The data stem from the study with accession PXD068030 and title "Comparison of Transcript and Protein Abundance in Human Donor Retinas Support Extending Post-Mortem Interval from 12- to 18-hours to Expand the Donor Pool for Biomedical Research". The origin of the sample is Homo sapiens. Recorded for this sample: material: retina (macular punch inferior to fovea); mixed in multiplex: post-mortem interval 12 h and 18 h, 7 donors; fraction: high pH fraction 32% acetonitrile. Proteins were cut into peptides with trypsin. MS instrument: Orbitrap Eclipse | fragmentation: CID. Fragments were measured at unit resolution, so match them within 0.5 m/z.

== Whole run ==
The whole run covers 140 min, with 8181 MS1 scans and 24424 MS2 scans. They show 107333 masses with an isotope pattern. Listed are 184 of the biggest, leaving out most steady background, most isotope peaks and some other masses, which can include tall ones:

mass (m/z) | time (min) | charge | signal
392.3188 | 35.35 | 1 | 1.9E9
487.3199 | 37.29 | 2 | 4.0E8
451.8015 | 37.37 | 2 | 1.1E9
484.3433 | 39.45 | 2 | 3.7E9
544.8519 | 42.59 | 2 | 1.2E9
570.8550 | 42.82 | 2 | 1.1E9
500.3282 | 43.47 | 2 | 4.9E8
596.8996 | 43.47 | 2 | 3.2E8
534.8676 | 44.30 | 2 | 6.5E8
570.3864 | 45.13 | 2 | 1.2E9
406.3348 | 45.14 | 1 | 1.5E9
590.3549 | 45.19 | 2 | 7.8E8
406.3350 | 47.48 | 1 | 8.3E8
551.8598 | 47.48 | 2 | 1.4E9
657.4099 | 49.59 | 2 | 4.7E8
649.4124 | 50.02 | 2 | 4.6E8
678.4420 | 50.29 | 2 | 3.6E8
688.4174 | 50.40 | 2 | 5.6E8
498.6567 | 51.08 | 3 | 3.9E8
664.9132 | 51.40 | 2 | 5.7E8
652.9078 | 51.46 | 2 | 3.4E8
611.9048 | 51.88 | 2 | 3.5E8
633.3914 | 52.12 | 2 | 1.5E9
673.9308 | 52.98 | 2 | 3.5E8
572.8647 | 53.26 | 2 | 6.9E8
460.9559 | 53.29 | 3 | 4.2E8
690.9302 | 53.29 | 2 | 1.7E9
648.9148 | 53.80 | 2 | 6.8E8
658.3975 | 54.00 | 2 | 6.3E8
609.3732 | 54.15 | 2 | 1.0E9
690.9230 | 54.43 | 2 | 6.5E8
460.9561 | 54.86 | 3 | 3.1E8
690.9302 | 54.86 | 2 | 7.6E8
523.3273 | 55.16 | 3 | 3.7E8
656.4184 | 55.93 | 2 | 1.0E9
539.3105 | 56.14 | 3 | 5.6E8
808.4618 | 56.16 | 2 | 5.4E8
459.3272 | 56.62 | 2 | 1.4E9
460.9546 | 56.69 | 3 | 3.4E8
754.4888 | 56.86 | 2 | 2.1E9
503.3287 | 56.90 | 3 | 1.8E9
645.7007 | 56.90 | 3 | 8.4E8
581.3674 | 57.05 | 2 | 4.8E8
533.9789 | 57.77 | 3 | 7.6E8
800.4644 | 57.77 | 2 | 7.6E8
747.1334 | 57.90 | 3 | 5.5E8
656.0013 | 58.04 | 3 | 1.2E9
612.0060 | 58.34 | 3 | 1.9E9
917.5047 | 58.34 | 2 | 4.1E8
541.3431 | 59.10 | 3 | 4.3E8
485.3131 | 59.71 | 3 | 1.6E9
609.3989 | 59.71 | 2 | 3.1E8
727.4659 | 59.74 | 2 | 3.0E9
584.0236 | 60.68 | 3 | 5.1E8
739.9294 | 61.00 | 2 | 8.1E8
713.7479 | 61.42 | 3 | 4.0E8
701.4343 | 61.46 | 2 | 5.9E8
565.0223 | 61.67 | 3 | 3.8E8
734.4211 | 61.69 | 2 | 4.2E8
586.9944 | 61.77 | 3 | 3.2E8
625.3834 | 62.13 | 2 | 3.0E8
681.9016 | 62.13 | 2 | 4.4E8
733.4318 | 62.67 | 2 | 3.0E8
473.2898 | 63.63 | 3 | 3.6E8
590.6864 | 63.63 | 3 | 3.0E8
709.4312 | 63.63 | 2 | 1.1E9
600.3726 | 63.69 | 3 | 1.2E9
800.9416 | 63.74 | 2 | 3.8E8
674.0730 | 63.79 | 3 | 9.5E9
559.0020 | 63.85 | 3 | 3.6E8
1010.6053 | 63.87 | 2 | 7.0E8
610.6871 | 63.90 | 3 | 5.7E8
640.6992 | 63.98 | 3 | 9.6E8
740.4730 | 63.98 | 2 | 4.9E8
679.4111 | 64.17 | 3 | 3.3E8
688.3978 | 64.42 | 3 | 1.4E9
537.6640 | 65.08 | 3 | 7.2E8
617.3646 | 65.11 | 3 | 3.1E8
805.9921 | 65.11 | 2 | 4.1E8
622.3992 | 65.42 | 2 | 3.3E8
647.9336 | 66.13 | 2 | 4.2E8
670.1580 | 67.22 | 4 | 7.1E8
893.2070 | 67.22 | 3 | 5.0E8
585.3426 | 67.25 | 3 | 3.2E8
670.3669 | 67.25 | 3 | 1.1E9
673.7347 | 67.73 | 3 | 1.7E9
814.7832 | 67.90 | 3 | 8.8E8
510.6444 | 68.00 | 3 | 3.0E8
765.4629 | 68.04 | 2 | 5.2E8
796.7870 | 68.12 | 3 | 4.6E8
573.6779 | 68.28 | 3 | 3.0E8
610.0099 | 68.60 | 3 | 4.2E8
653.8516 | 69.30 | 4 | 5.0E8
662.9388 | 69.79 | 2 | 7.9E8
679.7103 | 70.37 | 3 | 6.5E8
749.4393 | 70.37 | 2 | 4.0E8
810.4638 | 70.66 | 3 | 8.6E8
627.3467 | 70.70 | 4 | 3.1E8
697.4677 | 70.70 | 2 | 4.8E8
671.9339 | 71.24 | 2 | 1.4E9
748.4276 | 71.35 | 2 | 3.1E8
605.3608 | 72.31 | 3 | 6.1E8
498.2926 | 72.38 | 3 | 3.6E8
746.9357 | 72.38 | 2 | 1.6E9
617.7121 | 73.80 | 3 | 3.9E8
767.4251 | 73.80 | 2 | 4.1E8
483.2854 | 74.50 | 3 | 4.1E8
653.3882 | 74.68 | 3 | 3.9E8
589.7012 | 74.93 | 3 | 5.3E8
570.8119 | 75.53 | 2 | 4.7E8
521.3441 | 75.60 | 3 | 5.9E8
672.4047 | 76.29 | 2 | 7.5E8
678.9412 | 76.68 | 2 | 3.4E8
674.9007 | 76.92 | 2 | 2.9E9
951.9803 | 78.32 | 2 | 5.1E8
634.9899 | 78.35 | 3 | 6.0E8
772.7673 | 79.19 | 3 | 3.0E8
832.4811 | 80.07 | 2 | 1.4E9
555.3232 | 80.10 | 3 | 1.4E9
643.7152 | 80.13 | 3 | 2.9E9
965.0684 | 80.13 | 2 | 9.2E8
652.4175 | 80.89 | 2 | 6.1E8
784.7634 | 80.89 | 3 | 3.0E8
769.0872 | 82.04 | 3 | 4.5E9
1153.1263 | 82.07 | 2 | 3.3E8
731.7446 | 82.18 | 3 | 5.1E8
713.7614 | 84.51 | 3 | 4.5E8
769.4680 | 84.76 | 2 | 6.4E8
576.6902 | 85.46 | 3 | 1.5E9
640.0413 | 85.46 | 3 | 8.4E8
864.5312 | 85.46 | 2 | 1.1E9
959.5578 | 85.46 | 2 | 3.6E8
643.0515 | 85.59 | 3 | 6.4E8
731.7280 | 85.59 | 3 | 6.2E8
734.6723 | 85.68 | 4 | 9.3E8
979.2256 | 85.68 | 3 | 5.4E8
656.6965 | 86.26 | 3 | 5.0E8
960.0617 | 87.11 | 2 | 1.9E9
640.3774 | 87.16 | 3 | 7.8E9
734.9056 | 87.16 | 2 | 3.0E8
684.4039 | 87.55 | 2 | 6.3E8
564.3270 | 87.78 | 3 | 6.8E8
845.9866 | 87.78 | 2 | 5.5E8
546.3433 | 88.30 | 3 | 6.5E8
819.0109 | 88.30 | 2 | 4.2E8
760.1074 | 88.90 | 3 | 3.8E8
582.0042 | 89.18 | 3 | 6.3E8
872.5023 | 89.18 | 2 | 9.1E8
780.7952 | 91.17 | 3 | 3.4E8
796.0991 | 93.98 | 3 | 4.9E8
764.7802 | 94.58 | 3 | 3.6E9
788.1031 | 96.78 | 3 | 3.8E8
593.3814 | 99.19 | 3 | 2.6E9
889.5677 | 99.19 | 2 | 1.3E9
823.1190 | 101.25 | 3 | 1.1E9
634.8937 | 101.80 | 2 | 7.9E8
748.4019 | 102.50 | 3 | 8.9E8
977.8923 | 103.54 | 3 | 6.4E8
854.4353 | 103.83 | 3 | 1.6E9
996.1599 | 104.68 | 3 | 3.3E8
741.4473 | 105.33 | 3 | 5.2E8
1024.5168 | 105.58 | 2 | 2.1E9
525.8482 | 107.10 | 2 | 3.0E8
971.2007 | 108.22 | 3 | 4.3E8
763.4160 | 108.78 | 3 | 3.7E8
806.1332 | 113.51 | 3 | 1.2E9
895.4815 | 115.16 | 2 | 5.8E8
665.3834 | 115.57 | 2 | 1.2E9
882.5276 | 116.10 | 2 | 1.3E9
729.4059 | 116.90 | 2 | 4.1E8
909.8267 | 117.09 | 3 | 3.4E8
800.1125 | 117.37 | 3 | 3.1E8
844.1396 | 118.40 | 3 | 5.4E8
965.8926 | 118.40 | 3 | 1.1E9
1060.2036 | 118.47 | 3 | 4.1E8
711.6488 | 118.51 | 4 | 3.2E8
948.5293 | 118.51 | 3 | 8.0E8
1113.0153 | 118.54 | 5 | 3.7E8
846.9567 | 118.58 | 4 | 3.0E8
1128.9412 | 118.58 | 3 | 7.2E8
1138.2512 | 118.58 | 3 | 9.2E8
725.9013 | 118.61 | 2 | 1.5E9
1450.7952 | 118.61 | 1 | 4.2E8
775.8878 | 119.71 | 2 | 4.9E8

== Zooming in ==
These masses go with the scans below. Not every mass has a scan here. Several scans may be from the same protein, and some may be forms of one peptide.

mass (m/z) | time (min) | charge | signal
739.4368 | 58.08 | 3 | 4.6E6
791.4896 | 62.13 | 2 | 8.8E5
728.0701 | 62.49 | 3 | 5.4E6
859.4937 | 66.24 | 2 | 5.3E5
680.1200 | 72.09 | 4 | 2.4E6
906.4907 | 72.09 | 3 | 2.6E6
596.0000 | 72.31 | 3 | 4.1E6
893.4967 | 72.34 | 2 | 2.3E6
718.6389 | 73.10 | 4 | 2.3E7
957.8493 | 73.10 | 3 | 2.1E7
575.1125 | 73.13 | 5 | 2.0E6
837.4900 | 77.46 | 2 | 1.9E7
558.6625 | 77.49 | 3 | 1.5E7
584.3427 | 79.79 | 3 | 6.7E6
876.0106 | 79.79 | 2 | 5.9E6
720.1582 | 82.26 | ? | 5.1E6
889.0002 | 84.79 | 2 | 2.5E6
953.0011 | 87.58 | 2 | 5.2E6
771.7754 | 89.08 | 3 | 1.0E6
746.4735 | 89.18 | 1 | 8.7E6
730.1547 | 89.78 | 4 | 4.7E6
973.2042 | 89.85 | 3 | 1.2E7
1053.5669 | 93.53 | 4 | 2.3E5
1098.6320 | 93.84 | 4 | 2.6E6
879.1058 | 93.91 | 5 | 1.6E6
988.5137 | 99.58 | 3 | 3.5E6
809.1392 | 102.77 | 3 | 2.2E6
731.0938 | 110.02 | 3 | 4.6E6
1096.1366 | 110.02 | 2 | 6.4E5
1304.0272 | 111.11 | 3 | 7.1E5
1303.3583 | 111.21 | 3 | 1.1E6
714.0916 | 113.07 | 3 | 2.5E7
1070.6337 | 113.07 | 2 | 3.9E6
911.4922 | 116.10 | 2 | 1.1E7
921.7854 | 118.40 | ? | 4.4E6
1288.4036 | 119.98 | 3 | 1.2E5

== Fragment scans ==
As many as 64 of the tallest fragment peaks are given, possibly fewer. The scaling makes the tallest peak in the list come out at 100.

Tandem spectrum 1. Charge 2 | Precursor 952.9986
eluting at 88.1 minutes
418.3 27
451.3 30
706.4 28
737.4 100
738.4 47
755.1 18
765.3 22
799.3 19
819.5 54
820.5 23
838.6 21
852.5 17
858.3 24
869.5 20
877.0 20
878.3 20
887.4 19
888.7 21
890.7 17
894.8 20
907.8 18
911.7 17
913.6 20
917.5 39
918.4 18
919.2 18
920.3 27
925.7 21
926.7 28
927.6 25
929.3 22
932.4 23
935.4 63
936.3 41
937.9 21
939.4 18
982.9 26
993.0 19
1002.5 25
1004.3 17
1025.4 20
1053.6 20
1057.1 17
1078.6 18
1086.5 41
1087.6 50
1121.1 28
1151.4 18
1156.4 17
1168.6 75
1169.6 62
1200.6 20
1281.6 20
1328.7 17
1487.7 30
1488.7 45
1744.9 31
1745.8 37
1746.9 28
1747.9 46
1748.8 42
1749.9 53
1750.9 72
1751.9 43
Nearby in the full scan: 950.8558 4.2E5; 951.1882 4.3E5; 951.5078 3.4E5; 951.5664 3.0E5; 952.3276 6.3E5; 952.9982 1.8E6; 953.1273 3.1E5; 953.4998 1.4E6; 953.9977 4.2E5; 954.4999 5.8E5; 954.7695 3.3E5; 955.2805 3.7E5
Interpretation: (+304.21)-LC(+57.02)QIFSDLNATYR (99%)
Source protein: U2 snRNP-associated SURP motif-containing protein (U2SURP, O15042)
Identified fragments:
  418.3 b1
  706.4 b3
  737.4 y6
  738.4 y6+i
  819.5 b4
  820.5 b4+i
  852.5 y7
  939.4 y8
  1053.6 b6
  1086.5 y9
  1168.6 b7
  1169.6 b7+i
  1281.6 b8
  1487.7 y12

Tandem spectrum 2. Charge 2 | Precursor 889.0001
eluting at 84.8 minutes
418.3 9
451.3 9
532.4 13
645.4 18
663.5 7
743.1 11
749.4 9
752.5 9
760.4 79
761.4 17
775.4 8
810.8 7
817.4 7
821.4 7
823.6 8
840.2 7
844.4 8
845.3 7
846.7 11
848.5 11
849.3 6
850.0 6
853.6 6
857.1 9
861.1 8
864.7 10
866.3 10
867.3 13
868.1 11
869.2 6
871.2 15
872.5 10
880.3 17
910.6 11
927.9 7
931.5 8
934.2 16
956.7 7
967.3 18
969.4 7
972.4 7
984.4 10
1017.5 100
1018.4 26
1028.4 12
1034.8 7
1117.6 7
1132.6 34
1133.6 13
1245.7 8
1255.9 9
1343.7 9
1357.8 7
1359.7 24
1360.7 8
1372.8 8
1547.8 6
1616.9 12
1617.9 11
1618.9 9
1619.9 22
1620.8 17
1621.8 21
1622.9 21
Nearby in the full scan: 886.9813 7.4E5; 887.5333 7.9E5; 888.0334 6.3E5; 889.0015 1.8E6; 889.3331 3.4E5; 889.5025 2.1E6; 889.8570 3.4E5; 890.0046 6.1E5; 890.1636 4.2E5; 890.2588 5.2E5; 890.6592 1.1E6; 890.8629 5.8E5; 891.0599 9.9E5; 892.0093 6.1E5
Interpretation: (+304.21)-LNLN(+0.98)GNWLLTASR (99%)
Source protein: pre-mRNA 3' end processing protein WDR33 (WDR33, Q9C0J8)
Identified fragments:
  418.3 b1
  532.4 b2
  645.4 b3
  760.4 b4
  761.4 b4+i
  817.4 b5
  880.3 parent-H2O(2+)
  931.5 b6
  1017.5 y9
  1018.4 y9+i
  1117.6 b7
  1132.6 y10
  1133.6 y10+i
  1245.7 y11
  1343.7 b9
  1359.7 y12
  1360.7 y12+i

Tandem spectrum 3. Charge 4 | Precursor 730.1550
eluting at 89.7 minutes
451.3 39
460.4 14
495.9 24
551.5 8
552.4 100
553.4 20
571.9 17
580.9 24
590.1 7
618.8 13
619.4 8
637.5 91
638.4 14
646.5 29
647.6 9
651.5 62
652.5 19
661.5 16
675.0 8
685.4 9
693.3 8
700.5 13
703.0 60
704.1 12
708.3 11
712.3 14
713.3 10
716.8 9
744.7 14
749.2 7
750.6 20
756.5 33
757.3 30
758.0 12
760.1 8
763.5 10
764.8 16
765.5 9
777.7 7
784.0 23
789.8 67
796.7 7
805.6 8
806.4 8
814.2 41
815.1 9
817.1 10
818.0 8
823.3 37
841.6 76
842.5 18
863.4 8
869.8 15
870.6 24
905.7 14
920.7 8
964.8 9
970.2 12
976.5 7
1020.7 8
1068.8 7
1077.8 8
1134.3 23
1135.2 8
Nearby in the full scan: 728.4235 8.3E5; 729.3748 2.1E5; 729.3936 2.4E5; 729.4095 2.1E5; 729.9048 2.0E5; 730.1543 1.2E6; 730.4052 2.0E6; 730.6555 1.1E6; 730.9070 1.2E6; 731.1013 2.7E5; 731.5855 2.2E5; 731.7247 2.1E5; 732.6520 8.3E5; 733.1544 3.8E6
Interpretation: (+304.21)-NQMQIASTLLNYGAETNIVTK(+304.21) (99%)
Source protein: Ankyrin-2 (ANK2, Q01484)
Identified fragments:
  451.3 y1
  552.4 y2
  553.4 y2+i
  651.5 y3
  652.5 y3+i
  700.5 y10(2+)
  703.0 b10(2+)
  760.1 b11(2+)
  814.2 y12(2+)
  841.6 b12(2+)
  905.7 b14(2+)
  964.8 y15(2+)
  970.2 b15(2+)
  1020.7 b16(2+)
  1068.8 b17-H2O(2+)
  1134.3 b18(2+)

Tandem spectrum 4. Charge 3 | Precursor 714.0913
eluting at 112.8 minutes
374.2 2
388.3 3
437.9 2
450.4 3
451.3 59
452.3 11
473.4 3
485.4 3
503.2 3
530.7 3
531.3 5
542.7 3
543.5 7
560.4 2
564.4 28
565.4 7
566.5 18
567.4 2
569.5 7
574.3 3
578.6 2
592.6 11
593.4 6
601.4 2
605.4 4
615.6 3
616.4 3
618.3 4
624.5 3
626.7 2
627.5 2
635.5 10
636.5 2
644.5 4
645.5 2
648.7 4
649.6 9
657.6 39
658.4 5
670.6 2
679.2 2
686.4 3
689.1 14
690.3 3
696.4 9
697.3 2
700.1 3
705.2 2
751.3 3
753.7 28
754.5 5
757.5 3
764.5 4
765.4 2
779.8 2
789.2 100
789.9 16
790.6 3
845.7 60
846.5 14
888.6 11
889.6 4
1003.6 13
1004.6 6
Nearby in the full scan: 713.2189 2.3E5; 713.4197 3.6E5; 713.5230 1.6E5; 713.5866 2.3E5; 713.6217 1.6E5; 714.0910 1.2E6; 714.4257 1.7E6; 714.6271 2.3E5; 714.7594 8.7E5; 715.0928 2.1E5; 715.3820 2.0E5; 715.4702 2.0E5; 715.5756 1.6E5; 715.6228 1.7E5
Interpretation: (+304.21)-LIILMDPFEEALK(+304.21) (99%)
Source protein: Long-chain-fatty-acid--CoA ligase 6 (ACSL6, Q9UKU0)
Identified fragments:
  451.3 y1
  452.3 y1+i
  531.3 b2
  564.4 y2
  565.4 y2+i
  569.5 y7(2+)
  616.4 a3
  635.5 y3
  636.5 y3+i
  644.5 b3
  645.5 b3+i
  689.1 b9(2+)
  753.7 b10(2+)
  757.5 b4
  764.5 y4
  765.4 y4+i
  789.2 b11(2+)
  845.7 b12(2+)
  888.6 b5
  889.6 b5+i
  1003.6 b6
  1004.6 b6+i

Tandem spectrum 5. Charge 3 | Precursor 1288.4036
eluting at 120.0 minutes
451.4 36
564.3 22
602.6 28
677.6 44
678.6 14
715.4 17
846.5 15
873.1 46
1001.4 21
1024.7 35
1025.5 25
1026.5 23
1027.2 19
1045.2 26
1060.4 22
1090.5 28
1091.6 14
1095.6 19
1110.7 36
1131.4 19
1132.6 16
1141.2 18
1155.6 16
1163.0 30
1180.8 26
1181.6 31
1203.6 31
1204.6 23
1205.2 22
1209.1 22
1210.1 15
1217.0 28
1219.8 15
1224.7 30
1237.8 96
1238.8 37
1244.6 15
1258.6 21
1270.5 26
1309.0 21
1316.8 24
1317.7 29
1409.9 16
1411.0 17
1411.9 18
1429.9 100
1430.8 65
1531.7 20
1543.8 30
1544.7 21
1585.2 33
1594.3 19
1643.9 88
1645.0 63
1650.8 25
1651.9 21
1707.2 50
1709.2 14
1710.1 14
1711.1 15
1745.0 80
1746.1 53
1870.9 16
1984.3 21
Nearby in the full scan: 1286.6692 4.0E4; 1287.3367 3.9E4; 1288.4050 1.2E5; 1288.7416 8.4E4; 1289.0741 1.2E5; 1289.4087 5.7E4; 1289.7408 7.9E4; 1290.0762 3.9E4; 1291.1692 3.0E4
Interpretation: (+304.21)-SENVQDLLLLDVTPLSLGIETAGGVM(+15.99)TVLIK(+304.21) (99%)
Source protein: Heat shock cognate 71 kDa protein (HSPA8, P11142)
Identified fragments:
  451.4 y1
  564.3 y2
  602.6 b8(2+)
  677.6 y3
  678.6 y3+i
  873.1 b13(2+)
  1024.7 y6
  1025.5 y6+i
  1060.4 y18(2+)
  1090.5 b7
  1091.6 b7+i
  1110.7 y19(2+)
  1180.8 y8
  1203.6 b8
  1204.6 b8+i
  1219.8 y9-H2O
  1237.8 y9
  1238.8 y9+i
  1316.8 b9
  1409.9 y11
  1411.0 y11+i
  1429.9 b10
  1430.8 b10+i
  1585.2 b28-H2O(2+)
  1594.3 b28(2+)
  1643.9 b12
  1645.0 b12+i
  1650.8 b29(2+)
  1707.2 b30(2+)
  1745.0 b13
  1746.1 b13+i

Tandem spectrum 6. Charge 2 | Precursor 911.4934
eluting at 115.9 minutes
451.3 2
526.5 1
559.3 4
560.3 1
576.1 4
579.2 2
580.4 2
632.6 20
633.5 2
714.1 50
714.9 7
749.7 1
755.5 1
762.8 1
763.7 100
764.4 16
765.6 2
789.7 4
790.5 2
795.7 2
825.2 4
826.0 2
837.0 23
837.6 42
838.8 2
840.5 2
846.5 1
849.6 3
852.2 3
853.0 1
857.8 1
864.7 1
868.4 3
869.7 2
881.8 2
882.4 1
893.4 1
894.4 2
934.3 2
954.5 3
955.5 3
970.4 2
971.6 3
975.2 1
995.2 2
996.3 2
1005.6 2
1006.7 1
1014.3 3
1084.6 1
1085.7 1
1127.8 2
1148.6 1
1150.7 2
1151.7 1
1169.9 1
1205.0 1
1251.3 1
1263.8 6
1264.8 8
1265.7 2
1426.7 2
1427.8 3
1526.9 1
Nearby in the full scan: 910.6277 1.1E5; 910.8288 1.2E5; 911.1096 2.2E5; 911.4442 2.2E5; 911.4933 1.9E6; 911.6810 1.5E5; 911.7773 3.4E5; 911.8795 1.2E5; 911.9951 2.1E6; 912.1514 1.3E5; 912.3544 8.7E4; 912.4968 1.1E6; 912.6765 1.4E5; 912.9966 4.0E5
Interpretation: (+304.21)-SATIYNPVIYVFM (85%)
Source protein: Medium-wave-sensitive opsin 2 (OPN1MW2, P0DN77) (or a close relative)
Identified fragments:
  559.3 y4
  560.3 y4+i
  840.5 b5
  868.4 y7
  954.5 b6
  1150.7 b8
  1151.7 b8+i
  1263.8 b9
  1426.7 b10

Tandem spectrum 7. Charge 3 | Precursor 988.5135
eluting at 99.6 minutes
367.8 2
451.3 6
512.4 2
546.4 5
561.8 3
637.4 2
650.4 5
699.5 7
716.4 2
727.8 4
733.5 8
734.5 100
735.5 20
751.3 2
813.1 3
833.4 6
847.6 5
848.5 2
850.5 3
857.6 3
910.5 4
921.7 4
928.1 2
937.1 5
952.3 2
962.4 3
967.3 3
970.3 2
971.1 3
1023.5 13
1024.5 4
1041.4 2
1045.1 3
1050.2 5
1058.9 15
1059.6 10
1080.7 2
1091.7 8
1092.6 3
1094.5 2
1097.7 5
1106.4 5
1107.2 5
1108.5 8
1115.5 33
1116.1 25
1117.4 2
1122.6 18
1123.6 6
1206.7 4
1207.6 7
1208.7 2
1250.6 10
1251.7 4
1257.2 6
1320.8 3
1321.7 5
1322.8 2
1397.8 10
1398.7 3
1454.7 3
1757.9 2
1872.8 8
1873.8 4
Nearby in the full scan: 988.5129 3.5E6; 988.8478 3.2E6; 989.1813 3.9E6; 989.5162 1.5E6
Interpretation: (+304.21)-ANC(+57.02)PYIVQFGSTDDPFLPWK(+304.21) (99%)
Source protein: Serine hydrolase RBBP9 (RBBP9, O75884)
Identified fragments:
  367.8 y3(2+)
  451.3 y1
  546.4 y6(2+)
  637.4 y2
  650.4 b3
  716.4 y3-H2O
  734.5 y3
  735.5 y3+i
  813.1 b12-H2O(2+)
  847.6 y4
  857.6 y12(2+)
  910.5 b5
  921.7 y13(2+)
  928.1 b14-H2O(2+)
  937.1 b14(2+)
  971.1 y14(2+)
  1023.5 b6
  1024.5 b6+i
  1058.9 b16(2+)
  1091.7 y6
  1092.6 y6+i
  1115.5 b17(2+)
  1122.6 b7
  1123.6 b7+i
  1206.7 y7
  1250.6 b8
  1251.7 b8+i
  1257.2 b19(2+)
  1321.7 y8
  1322.8 y8+i
  1397.8 b9
  1398.7 b9+i
  1454.7 b10
  1757.9 b13
  1872.8 b14
  1873.8 b14+i

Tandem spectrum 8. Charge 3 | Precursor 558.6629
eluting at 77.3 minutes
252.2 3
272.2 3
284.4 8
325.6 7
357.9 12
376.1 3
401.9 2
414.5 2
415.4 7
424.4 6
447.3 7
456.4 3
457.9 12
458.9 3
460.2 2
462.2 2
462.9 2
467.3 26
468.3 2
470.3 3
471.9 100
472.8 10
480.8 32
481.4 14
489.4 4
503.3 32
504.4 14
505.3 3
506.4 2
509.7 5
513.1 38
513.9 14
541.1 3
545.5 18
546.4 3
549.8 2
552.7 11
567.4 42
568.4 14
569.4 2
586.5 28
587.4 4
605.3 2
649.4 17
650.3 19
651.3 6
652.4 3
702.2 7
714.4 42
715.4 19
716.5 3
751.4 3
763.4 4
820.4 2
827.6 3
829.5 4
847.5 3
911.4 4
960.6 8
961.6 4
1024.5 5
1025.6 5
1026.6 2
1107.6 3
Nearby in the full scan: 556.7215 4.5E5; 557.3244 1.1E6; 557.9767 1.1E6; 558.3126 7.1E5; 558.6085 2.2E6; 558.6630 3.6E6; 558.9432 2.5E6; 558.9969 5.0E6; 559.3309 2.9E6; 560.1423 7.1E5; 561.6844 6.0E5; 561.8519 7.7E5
Interpretation: (+304.21)-ALC(+57.02)PTIFPVVPR (99%)
Source protein: Long-chain-fatty-acid--CoA ligase 6 (ACSL6, Q9UKU0)
Identified fragments:
  272.2 y2
  357.9 y6(2+)
  414.5 y7(2+)
  470.3 y4
  471.9 b6-H2O(2+)
  480.8 b6(2+)
  489.4 b2
  513.1 y9(2+)
  545.5 b7-H2O(2+)
  552.7 parent-H2O(3+)
  567.4 y5
  568.4 y5+i
  649.4 b3
  650.3 y11(2+)
  714.4 y6
  715.4 y6+i
  827.6 y7
  829.5 b5-H2O
  847.5 b5
  960.6 b6
  961.6 b6+i
  1107.6 b7

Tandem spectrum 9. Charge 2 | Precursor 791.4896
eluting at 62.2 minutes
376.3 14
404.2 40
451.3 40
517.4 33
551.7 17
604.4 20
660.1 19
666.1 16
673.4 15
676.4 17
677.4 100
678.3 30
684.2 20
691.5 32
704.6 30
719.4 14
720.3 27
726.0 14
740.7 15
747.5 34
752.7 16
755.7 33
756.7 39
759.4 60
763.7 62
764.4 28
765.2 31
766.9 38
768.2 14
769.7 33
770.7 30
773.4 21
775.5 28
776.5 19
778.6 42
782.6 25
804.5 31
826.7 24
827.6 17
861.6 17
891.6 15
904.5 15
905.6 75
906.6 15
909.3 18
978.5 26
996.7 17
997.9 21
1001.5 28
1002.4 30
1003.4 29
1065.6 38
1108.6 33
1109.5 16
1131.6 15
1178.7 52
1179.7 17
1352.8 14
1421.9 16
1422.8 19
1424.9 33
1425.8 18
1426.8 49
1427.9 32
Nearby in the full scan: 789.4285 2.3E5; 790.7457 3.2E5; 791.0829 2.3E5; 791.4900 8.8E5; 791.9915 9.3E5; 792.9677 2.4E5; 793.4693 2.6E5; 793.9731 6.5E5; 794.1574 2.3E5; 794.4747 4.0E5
Interpretation: (+304.21)-VLSSLTPEK(+304.21) (99%)
Source protein: Protein arginine N-methyltransferase 9 (PRMT9, Q6P2P2)
Identified fragments:
  376.3 a1
  404.2 b1
  451.3 y1
  517.4 b2
  604.4 b3
  673.4 b4-H2O
  677.4 y3
  678.3 y3+i
  691.5 b4
  778.6 y4
  782.6 parent-H2O(2+)
  804.5 b5
  891.6 y5
  905.6 b6
  906.6 b6+i
  978.5 y6
  1065.6 y7
  1131.6 b8
  1178.7 y8
  1179.7 y8+i

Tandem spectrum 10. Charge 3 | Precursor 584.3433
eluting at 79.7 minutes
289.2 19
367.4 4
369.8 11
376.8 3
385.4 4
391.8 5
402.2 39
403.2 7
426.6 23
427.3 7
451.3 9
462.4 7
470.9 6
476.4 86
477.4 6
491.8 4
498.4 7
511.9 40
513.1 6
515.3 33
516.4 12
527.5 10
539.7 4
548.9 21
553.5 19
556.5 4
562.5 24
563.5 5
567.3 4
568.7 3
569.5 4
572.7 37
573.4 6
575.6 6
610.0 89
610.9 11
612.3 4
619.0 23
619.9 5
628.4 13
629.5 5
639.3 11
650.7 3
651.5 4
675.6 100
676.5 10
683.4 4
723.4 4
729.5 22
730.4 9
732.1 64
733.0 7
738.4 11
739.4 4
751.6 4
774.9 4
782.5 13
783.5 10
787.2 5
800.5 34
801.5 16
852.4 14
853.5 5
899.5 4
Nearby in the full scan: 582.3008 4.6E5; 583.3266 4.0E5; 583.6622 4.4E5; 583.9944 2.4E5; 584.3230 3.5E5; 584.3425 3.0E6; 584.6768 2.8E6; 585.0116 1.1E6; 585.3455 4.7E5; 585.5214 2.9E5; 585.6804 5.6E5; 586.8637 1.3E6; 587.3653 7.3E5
Interpretation: (+304.21)-YGNVNVATLLLNR (99%)
Source protein: Ankyrin-2 (ANK2, Q01484)
Identified fragments:
  289.2 y2
  369.8 b4(2+)
  402.2 y3
  403.2 y3+i
  476.4 b6(2+)
  511.9 b7(2+)
  515.3 y4
  516.4 y4+i
  553.5 b8-H2O(2+)
  562.5 b8(2+)
  610.0 b9-H2O(2+)
  619.0 b9(2+)
  628.4 y5
  629.5 y5+i
  639.3 b3
  675.6 b10(2+)
  729.5 y6
  730.4 y6+i
  732.1 b11(2+)
  738.4 b4
  739.4 b4+i
  782.5 y7-H2O
  800.5 y7
  801.5 y7+i
  852.4 b5
  853.5 b5+i
  899.5 y8

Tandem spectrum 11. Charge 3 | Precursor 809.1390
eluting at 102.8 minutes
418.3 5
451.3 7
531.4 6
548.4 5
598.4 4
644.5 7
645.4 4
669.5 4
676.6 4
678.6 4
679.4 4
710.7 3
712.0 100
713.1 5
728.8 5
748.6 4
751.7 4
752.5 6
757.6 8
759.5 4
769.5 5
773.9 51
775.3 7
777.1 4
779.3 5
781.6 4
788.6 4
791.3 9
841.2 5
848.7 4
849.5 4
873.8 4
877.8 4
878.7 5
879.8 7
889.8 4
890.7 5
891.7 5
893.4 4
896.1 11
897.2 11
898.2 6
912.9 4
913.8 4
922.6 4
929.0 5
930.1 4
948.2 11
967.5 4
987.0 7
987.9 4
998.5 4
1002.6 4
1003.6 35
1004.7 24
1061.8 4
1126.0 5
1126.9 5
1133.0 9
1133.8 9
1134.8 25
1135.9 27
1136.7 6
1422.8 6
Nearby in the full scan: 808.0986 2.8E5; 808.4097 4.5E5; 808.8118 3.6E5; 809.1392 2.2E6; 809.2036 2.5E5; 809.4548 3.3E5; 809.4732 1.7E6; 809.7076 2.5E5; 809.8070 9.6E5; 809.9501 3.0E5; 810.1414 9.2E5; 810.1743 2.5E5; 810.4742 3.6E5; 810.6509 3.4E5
Relative to scan 4, the neutral mass is about 285.14 Da heavier. The peaks in common include scan 4's b2, b3, b4 and b6. Shifted by that mass, divided by the ion's charge: scan 4's y2 to 849.5 (y4 here), y7(2+) to 712.0 (y9(2+) here).
Interpretation: (+304.21)-LIILMDPFEEALK(+304.21)ER (99%)
Source protein: Long-chain-fatty-acid--CoA ligase 6 (ACSL6, Q9UKU0)
Identified fragments:
  418.3 b1
  531.4 b2
  644.5 b3
  645.4 b3+i
  712.0 y9(2+)
  757.6 b4
  769.5 y10(2+)
  849.5 y4
  948.2 y13(2+)
  1003.6 b6
  1061.8 b13(2+)
  1422.8 y9

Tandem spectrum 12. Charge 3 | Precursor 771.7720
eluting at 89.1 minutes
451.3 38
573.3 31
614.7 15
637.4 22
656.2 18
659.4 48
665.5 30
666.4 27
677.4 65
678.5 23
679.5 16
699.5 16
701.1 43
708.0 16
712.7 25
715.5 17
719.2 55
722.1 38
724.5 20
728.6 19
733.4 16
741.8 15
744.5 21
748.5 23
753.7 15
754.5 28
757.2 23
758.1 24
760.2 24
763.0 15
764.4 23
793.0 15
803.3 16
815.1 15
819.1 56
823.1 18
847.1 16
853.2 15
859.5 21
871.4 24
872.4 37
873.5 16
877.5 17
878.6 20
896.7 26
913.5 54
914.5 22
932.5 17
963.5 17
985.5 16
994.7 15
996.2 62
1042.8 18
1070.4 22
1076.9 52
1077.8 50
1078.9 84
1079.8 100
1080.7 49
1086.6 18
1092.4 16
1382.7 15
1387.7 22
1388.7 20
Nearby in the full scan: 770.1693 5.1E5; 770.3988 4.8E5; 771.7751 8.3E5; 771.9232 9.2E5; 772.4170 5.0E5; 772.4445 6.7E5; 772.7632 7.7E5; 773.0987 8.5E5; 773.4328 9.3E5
Interpretation: (+304.21)-FNLSFPPSEIISPEK(+304.21) (90%)
Source protein: Regulator of nonsense transcripts 2 (UPF2, Q9HAU5)
Identified fragments:
  451.3 y1
  677.4 y3
  678.5 y3+i
  701.1 y10(2+)
  719.2 b10(2+)
  748.5 b4-H2O
  764.4 y4
  819.1 b12(2+)
  859.5 y5-H2O
  877.5 y5
  913.5 b5
  914.5 b5+i

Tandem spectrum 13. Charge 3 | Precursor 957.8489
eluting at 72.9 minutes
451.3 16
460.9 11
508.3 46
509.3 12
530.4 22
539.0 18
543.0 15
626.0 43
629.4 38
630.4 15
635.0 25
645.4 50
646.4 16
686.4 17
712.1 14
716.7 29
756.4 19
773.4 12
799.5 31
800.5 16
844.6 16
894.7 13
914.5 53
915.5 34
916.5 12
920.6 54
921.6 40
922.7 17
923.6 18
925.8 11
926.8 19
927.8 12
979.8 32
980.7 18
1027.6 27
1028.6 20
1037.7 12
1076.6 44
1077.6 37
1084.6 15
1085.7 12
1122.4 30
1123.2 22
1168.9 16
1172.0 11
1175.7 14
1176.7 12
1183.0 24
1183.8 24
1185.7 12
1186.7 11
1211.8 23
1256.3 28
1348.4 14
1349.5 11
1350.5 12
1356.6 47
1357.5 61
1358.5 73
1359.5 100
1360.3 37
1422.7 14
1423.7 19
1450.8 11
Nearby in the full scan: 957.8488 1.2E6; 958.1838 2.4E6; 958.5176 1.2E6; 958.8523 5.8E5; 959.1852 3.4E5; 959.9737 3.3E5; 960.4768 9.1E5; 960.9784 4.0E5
Interpretation: (+304.21)-GPAVGIDLGTTYSC(+57.02)VGVFQHGK(+304.21) (99%)
Source protein: Heat shock cognate 71 kDa protein (HSPA8, P11142)
Identified fragments:
  451.3 y1
  460.9 y5(2+)
  508.3 y2
  509.3 y2+i
  530.4 b3
  539.0 y7(2+)
  629.4 b4
  630.4 b4+i
  635.0 b11-H2O(2+)
  645.4 y3
  646.4 y3+i
  686.4 b5
  712.1 y10(2+)
  756.4 y4-NH3
  773.4 y4
  799.5 b6
  800.5 b6+i
  894.7 y13(2+)
  914.5 b7
  915.5 b7+i
  920.6 y5
  921.6 y5+i
  979.8 y15(2+)
  1027.6 b8
  1028.6 b8+i
  1076.6 y7
  1077.6 y7+i
  1084.6 b9
  1085.7 b9+i
  1122.4 y18(2+)
  1175.7 y8
  1176.7 y8+i
  1185.7 b10
  1186.7 b10+i
  1422.7 y10

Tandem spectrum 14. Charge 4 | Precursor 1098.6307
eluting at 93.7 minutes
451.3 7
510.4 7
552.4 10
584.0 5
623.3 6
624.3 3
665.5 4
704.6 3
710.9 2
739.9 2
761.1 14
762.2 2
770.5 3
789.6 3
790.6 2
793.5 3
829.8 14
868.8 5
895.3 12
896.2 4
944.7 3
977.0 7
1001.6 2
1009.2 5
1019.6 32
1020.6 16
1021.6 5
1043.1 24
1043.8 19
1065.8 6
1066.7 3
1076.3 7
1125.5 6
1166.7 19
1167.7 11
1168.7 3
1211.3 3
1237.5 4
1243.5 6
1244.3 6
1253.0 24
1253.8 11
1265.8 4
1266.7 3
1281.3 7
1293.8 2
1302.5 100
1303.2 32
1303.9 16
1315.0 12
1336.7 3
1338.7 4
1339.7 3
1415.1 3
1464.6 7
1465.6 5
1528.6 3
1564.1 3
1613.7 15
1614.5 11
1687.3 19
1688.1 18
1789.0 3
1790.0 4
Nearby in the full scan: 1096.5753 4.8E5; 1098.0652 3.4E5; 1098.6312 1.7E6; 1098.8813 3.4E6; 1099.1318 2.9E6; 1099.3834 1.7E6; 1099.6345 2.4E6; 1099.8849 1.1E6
Interpretation: (+304.21)-IK(+304.21)QDSNLIGPEGGVLSSTVVPQVQAVFPEGALTK(+304.21) (99%)
Source protein: Ankyrin-2 (ANK2, Q01484)
Identified fragments:
  451.3 y1
  510.4 y7(2+)
  552.4 y2
  584.0 y8(2+)
  665.5 y3
  704.6 b7(2+)
  761.1 b8(2+)
  789.6 b9(2+)
  793.5 y5
  895.3 y14(2+)
  944.7 y15(2+)
  1001.6 y7-H2O
  1009.2 b14(2+)
  1019.6 y7
  1020.6 y7+i
  1166.7 y8
  1167.7 y8+i
  1253.0 b19(2+)
  1265.8 y9
  1266.7 y9+i
  1302.5 b20(2+)
  1336.7 y10
  1528.6 b24(2+)
  1613.7 b26(2+)
  1687.3 b27(2+)
  1789.0 y14
  1790.0 y14+i

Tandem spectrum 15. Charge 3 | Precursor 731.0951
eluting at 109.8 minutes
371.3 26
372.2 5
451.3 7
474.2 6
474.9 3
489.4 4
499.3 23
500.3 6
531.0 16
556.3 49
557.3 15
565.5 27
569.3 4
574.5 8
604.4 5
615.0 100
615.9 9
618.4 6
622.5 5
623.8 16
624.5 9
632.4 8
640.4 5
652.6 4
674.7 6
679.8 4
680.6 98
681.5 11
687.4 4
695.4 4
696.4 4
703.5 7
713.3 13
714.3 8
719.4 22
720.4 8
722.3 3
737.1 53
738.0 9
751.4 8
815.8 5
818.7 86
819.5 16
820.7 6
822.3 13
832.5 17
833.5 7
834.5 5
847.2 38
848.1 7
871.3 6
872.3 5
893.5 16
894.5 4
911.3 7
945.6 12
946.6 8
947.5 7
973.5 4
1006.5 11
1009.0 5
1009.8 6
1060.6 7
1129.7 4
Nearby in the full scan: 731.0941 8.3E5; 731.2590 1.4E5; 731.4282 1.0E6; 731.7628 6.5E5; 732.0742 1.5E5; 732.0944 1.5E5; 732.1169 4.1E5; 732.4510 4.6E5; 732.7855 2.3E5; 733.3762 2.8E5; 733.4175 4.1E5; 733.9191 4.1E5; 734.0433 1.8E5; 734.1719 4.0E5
Interpretation: (+304.21)-TEGELLLSVLLYGQPVR (99%)
Source protein: Tripartite motif-containing protein 3 (TRIM3, O75382)
Identified fragments:
  371.3 y3
  372.2 y3+i
  499.3 y4
  500.3 y4+i
  531.0 b7(2+)
  556.3 y5
  557.3 y5+i
  565.5 b8-H2O(2+)
  574.5 b8(2+)
  615.0 b9-H2O(2+)
  623.8 b9(2+)
  680.6 b10(2+)
  703.5 b4-H2O
  719.4 y6
  720.4 y6+i
  737.1 b11(2+)
  818.7 b12(2+)
  832.5 y7
  833.5 y7+i
  847.2 b13(2+)
  893.5 y16(2+)
  945.6 y8
  946.6 y8+i
  1060.6 b7
  1129.7 b8-H2O

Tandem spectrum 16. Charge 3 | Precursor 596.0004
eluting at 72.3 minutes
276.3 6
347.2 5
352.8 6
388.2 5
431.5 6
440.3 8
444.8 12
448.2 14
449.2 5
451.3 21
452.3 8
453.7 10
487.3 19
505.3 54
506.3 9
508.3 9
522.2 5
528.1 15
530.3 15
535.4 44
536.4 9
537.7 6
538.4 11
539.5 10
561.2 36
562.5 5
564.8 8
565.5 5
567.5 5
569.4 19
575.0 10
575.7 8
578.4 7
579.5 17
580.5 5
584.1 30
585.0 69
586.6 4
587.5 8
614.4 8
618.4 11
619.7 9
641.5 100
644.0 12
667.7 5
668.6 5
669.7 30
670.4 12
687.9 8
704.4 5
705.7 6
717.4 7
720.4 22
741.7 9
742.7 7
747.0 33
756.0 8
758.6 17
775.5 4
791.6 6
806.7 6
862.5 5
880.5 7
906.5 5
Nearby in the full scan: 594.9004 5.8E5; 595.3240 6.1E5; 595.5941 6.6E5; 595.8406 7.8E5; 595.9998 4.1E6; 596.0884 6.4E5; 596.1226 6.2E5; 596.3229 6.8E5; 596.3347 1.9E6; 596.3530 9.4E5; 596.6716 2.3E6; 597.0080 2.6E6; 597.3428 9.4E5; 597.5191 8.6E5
Interpretation: (+304.21)-VC(+57.02)AASLYVLGTATR (99%)
Source protein: Mitochondrial fission process protein 1 (MTFP1, Q9UDX5)
Identified fragments:
  276.3 y2
  347.2 y3
  448.2 y4
  449.2 y4+i
  487.3 y5-H2O
  505.3 y5
  506.3 y5+i
  535.4 b7(2+)
  585.0 b8(2+)
  618.4 y6
  641.5 b9(2+)
  669.7 b10(2+)
  717.4 y7
  720.4 b11(2+)
  747.0 b12-H2O(2+)
  756.0 b12(2+)
  775.5 b5-H2O
  880.5 y8
  906.5 b6

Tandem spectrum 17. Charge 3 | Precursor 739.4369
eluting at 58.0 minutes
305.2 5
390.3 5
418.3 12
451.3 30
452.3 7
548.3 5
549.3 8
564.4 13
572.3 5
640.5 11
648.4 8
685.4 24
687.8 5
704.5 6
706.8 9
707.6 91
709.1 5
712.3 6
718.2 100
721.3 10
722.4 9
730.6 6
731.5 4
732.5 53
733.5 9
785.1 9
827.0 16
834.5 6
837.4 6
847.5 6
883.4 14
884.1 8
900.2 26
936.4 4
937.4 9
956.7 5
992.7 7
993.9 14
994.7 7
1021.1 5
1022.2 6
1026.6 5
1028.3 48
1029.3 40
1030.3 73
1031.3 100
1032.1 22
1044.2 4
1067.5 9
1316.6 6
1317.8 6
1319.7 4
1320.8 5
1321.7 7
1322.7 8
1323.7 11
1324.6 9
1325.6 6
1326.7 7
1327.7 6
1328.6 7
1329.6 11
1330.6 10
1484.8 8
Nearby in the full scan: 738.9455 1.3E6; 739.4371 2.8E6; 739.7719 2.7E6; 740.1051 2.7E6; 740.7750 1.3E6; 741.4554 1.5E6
Interpretation: (+304.21)-IMVC(+57.02)EK(+304.21)DPALK(+304.21) (99%)
Source protein: Ciliary neurotrophic factor receptor subunit alpha (CNTFR, P26992)
Identified fragments:
  390.3 a1
  418.3 b1
  451.3 y1
  452.3 y1+i
  549.3 b2
  564.4 y2
  640.5 y6(2+)
  648.4 b3
  685.4 b6(2+)
  732.5 y4
  733.5 y4+i
  785.1 y8(2+)
  827.0 b9(2+)
  834.5 y9(2+)
  847.5 y5
  883.4 b10(2+)
  900.2 y10(2+)
  937.4 b5
  1484.8 b7

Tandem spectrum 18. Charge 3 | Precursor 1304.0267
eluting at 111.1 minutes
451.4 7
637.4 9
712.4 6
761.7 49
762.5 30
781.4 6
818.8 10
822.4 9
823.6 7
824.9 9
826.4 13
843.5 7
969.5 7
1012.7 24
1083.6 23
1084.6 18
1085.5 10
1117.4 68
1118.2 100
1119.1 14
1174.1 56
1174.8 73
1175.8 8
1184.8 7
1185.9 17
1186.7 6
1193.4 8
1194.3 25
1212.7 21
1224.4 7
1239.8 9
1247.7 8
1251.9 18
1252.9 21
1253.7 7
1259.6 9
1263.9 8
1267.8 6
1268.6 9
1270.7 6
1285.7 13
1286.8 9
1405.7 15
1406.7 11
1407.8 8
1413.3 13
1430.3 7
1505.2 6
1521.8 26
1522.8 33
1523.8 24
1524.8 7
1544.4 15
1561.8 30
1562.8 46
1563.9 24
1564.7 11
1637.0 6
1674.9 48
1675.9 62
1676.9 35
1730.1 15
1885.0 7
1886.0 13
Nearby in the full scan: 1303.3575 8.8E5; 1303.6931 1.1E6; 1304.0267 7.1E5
Interpretation: (+304.21)-QDSLSSQNQLGVLPLSWDIPELVNM(+15.99)GQWK(+304.21) picked at isotope +3 (85%)
Source protein: Complement C3 (C3, P01024)
Identified fragments:
  451.4 y1
  637.4 y2
  761.7 y10(2+)
  781.4 b12(2+)
  822.4 y4
  969.5 y5
  1083.6 y6
  1084.6 y6+i
  1117.4 y16(2+)
  1174.1 y17(2+)
  1184.8 b19-H2O(2+)
  1251.9 y19(2+)
  1405.7 b10
  1521.8 y10
  1561.8 b12
  1562.8 b26-H2O(2+)
  1637.0 y26(2+)
  1674.9 b13
  1675.9 b13+i
  1885.0 b15

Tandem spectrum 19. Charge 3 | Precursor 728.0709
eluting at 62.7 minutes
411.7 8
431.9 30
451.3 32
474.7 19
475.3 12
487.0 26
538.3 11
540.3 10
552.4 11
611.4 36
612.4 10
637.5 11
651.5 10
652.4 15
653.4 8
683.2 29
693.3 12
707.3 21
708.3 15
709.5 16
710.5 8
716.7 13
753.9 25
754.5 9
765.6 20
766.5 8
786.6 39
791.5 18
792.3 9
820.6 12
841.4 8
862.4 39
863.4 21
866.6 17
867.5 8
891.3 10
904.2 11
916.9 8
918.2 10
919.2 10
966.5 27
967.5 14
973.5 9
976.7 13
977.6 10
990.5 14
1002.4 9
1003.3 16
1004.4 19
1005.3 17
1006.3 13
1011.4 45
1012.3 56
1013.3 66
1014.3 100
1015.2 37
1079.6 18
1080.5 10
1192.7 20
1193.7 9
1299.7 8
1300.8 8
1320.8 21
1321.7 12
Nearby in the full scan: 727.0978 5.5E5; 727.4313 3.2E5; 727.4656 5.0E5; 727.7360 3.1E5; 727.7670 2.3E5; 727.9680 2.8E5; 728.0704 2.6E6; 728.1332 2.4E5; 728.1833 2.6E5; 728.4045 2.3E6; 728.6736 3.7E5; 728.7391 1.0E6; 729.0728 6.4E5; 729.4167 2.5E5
Interpretation: (+304.21)-AEFLGSGLLQHNC(+57.02)K(+304.21) (99%)
Source protein: Long-chain-fatty-acid--CoA ligase 6 (ACSL6, Q9UKU0)
Identified fragments:
  431.9 y4(2+)
  451.3 y1
  540.3 b8(2+)
  552.4 y6(2+)
  611.4 y2
  612.4 y2+i
  637.5 y8(2+)
  652.4 b3
  653.4 b3+i
  707.3 y3-H2O
  709.5 y10(2+)
  786.6 b12(2+)
  862.4 y4
  863.4 y4+i
  866.6 b13(2+)
  904.2 y13(2+)
  966.5 b7
  967.5 b7+i
  973.5 y5-NH3
  990.5 y5
  1079.6 b8
  1080.5 b8+i
  1192.7 b9
  1193.7 b9+i
  1320.8 b10
  1321.7 b10+i

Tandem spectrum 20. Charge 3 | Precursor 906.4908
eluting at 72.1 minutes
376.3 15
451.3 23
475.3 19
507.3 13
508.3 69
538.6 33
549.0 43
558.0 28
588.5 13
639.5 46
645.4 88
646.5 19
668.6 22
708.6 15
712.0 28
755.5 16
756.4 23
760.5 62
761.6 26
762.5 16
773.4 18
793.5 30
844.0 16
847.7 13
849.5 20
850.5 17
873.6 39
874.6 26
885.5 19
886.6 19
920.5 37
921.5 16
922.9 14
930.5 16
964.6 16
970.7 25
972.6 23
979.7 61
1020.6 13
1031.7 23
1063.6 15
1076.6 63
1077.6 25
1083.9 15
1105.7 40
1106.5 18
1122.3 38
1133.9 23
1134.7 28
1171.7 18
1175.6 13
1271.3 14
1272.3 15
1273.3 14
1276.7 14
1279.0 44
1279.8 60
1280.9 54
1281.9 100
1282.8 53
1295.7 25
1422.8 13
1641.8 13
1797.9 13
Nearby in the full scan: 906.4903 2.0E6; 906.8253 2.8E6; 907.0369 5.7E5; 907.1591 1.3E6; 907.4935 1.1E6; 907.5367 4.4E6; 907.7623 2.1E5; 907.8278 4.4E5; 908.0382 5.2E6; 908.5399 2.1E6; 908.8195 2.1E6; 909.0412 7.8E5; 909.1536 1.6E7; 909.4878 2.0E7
Against scan 13, the neutral mass is about 154.07 Da lighter. The peaks in common include that scan's y4, y5, y7, y8, y10, y10(2+), y15(2+) and y18(2+). Shifted by that mass: scan 13's b3 to 376.3 (b1 here), b4 to 475.3 (b2 here), b7 to 760.5 (b5 here), b8 to 873.6 (b6 here), b9 to 930.5 (b7 here).
Interpretation: (+304.21)-AVGIDLGTTYSC(+57.02)VGVFQHGK(+304.21) (99%)
Source protein: Heat shock cognate 71 kDa protein (HSPA8, P11142)
Identified fragments:
  376.3 b1
  451.3 y1
  475.3 b2
  508.3 y2
  588.5 y8(2+)
  639.5 b10-H2O(2+)
  645.4 y3 or b4
  668.6 y9(2+)
  712.0 y10(2+)
  755.5 y4-H2O
  756.4 y4-NH3
  760.5 b5
  761.6 b5+i
  773.4 y4
  793.5 y11(2+)
  844.0 y12(2+)
  873.6 b6
  874.6 b6+i
  885.5 y13-H2O(2+)
  920.5 y5
  921.5 y5+i
  922.9 y14(2+)
  930.5 b7
  970.7 y15-H2O(2+)
  979.7 y15(2+)
  1031.7 b8
  1076.6 y7
  1077.6 y7+i
  1105.7 b18(2+)
  1122.3 y18(2+)
  1133.9 b19(2+)
  1171.7 y19(2+)
  1175.6 y8
  1295.7 b10
  1422.8 y10
  1641.8 b13
  1797.9 b15

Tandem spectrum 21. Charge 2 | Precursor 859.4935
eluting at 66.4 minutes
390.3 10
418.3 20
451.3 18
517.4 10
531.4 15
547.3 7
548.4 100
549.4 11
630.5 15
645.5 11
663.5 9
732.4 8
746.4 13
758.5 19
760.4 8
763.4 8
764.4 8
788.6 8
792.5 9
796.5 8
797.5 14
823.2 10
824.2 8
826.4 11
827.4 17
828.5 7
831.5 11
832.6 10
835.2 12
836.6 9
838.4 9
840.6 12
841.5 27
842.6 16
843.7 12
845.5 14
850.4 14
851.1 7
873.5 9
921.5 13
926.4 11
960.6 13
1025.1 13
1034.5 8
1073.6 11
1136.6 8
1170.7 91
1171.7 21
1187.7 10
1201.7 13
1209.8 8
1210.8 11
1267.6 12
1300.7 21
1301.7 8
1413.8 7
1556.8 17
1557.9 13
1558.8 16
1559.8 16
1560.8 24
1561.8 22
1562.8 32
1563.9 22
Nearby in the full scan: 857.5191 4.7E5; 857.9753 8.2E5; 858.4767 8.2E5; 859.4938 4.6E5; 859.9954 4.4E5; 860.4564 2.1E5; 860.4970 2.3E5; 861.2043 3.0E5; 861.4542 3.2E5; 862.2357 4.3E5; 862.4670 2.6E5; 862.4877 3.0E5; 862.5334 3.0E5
Interpretation: (+304.21)-LVQFETNMK(+304.21) (99%)
Source protein: Mitochondrial amidoxime reducing component 2 (MTARC2, Q969Z3)
Identified fragments:
  390.3 a1
  418.3 b1
  451.3 y1
  517.4 b2
  645.5 b3
  792.5 b4
  797.5 y4
  850.4 parent-H2O(2+)
  921.5 b5
  926.4 y5
  1073.6 y6
  1136.6 b7
  1201.7 y7
  1267.6 b8
  1300.7 y8
  1301.7 y8+i

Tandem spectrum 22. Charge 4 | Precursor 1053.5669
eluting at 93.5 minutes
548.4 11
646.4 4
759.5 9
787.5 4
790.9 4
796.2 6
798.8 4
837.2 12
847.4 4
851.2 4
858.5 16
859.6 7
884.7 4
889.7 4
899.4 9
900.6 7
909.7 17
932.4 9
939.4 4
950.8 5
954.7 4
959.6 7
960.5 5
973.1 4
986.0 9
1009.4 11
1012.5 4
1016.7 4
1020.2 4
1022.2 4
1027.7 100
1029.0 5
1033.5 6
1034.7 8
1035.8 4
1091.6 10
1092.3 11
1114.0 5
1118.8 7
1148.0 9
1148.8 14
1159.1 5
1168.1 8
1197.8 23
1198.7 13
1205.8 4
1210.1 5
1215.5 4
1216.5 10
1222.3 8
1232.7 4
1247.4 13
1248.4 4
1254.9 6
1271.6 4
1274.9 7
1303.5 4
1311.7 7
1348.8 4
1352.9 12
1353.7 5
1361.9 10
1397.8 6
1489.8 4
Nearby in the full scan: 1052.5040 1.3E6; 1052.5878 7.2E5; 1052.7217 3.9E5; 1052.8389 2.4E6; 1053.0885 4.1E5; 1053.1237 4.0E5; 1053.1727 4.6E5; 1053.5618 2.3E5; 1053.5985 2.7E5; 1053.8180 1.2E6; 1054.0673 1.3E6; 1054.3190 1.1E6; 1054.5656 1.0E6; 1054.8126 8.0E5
Interpretation: (+304.21)-AVGNIVTGTDEQTQVVLNC(+57.02)DVLSHFPNLLSHPK(+304.21) (99%)
Source protein: Importin subunit alpha-4 (KPNA3, O00505)
Identified fragments:
  548.4 y2
  646.4 b4
  759.5 b5
  858.5 b6
  859.6 b6+i
  909.7 b15(2+)
  959.6 b7
  960.5 b7+i
  1016.7 b8
  1091.6 y16(2+)
  1148.0 y17(2+)
  1197.8 y18(2+)
  1232.7 b10
  1247.4 y19(2+)
  1352.9 y21-H2O(2+)
  1361.9 y21(2+) or b11
  1489.8 b12

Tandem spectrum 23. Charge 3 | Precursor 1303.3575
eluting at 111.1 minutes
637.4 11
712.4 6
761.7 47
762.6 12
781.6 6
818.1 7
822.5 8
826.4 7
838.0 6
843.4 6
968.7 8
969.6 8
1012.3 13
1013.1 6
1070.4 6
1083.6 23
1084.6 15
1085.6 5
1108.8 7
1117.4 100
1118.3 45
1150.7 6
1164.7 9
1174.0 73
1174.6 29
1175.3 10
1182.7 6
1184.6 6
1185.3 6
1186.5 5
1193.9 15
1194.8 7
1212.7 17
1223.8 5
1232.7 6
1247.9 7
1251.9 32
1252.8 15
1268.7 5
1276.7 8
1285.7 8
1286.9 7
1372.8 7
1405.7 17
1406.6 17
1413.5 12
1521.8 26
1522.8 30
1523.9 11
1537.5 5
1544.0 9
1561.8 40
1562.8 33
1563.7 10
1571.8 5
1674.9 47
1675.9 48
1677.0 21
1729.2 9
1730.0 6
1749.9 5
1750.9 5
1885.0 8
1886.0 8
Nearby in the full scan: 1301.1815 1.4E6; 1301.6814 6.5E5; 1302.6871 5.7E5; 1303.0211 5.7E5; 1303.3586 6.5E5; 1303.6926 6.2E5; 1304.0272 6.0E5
Interpretation: (+304.21)-QDSLSSQNQLGVLPLSWDIPELVNM(+15.99)GQWK(+304.21) picked at isotope +1 (80%)
Source protein: Complement C3 (C3, P01024), if the peptide is right
Identified fragments:
  637.4 y2
  761.7 y10(2+)
  818.1 y11(2+)
  822.5 y4
  968.7 y13(2+)
  969.6 y5
  1012.3 y14(2+)
  1083.6 y6
  1084.6 y6+i
  1117.4 y16(2+)
  1164.7 b8 or y17-H2O(2+)
  1174.0 y17(2+)
  1182.7 y7
  1184.6 b19-H2O(2+)
  1193.9 b19(2+)
  1251.9 y19(2+)
  1405.7 b10
  1521.8 y10
  1522.8 y10+i
  1561.8 b12
  1562.8 b12+i
  1674.9 b13
  1675.9 b13+i
  1749.9 y12
  1750.9 y12+i
  1885.0 b15
  1886.0 b15+i

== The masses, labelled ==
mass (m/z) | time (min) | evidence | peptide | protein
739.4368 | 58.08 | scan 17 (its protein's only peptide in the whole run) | (+304.21)-IMVC(+57.02)EK(+304.21)DPALK(+304.21) | CNTFR (rests on one peptide)
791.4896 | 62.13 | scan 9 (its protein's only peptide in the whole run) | (+304.21)-VLSSLTPEK(+304.21) | PRMT9 (rests on one peptide)
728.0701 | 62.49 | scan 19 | (+304.21)-AEFLGSGLLQHNC(+57.02)K(+304.21) | ACSL6
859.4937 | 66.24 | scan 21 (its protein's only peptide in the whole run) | (+304.21)-LVQFETNMK(+304.21) | MTARC2 (rests on one peptide)
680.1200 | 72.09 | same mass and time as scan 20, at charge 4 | (+304.21)-AVGIDLGTTYSC(+57.02)VGVFQHGK(+304.21) | HSPA8
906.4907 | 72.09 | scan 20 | (+304.21)-AVGIDLGTTYSC(+57.02)VGVFQHGK(+304.21) | HSPA8
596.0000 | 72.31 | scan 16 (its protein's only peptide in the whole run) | (+304.21)-VC(+57.02)AASLYVLGTATR | MTFP1 (rests on one peptide)
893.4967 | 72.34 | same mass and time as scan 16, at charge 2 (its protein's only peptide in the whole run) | (+304.21)-VC(+57.02)AASLYVLGTATR | MTFP1 (rests on one peptide)
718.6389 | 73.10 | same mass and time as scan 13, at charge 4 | (+304.21)-GPAVGIDLGTTYSC(+57.02)VGVFQHGK(+304.21) | HSPA8
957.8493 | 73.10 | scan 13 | (+304.21)-GPAVGIDLGTTYSC(+57.02)VGVFQHGK(+304.21) | HSPA8
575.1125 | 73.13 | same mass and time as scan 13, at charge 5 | (+304.21)-GPAVGIDLGTTYSC(+57.02)VGVFQHGK(+304.21) | HSPA8
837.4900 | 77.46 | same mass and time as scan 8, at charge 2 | (+304.21)-ALC(+57.02)PTIFPVVPR | ACSL6
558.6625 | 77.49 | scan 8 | (+304.21)-ALC(+57.02)PTIFPVVPR | ACSL6
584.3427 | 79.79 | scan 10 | (+304.21)-YGNVNVATLLLNR | ANK2
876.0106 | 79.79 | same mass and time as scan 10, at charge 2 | (+304.21)-YGNVNVATLLLNR | ANK2
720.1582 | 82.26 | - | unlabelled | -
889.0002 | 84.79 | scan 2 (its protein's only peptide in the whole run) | (+304.21)-LNLN(+0.98)GNWLLTASR | WDR33 (rests on one peptide)
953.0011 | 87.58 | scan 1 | (+304.21)-LC(+57.02)QIFSDLNATYR | U2SURP
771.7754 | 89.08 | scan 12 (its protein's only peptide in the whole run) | (+304.21)-FNLSFPPSEIISPEK(+304.21) | UPF2 (rests on one peptide)
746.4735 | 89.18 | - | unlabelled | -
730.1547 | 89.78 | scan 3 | (+304.21)-NQMQIASTLLNYGAETNIVTK(+304.21) | ANK2
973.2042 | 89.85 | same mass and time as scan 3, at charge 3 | (+304.21)-NQMQIASTLLNYGAETNIVTK(+304.21) | ANK2
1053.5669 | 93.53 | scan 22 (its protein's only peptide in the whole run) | (+304.21)-AVGNIVTGTDEQTQVVLNC(+57.02)DVLSHFPNLLSHPK(+304.21) | KPNA3 (rests on one peptide)
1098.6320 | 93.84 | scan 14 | (+304.21)-IK(+304.21)QDSNLIGPEGGVLSSTVVPQVQAVFPEGALTK(+304.21) | ANK2
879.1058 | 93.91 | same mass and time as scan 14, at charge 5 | (+304.21)-IK(+304.21)QDSNLIGPEGGVLSSTVVPQVQAVFPEGALTK(+304.21) | ANK2
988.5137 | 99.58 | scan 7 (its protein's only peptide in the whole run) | (+304.21)-ANC(+57.02)PYIVQFGSTDDPFLPWK(+304.21) | RBBP9 (rests on one peptide)
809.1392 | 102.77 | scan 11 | (+304.21)-LIILMDPFEEALK(+304.21)ER | ACSL6
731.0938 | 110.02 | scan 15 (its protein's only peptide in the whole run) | (+304.21)-TEGELLLSVLLYGQPVR | TRIM3 (rests on one peptide)
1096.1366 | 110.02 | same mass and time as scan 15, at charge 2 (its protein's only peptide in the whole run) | (+304.21)-TEGELLLSVLLYGQPVR | TRIM3 (rests on one peptide)
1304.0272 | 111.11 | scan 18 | (+304.21)-QDSLSSQNQLGVLPLSWDIPELVNM(+15.99)GQWK(+304.21) picked at isotope +3 | C3
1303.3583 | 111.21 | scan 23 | (+304.21)-QDSLSSQNQLGVLPLSWDIPELVNM(+15.99)GQWK(+304.21) picked at isotope +1 (uncertain) | C3, if the peptide is right
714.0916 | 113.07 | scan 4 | (+304.21)-LIILMDPFEEALK(+304.21) | ACSL6
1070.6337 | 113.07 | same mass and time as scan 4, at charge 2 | (+304.21)-LIILMDPFEEALK(+304.21) | ACSL6
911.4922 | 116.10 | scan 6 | (+304.21)-SATIYNPVIYVFM | OPN1MW2 (or a close relative)
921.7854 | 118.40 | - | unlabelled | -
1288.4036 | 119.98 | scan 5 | (+304.21)-SENVQDLLLLDVTPLSLGIETAGGVM(+15.99)TVLIK(+304.21) | HSPA8

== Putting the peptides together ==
- Scans 3, 10 and 14: 3 peptides of Ankyrin-2 (ANK2, Q01484). These scans cover residues 243-255, 640-660 and 1157-1190 of its 3957 residues.
- Scans 4, 8, 11 and 19: 4 peptides of Long-chain-fatty-acid--CoA ligase 6 (ACSL6, Q9UKU0). These scans cover residues 130-143, 223-237 and 357-368 of its 697 residues.
- Scans 5, 13 and 20: 3 peptides of Heat shock cognate 71 kDa protein (HSPA8, P11142). These scans cover residues 4-25 and 385-415 of its 646 residues.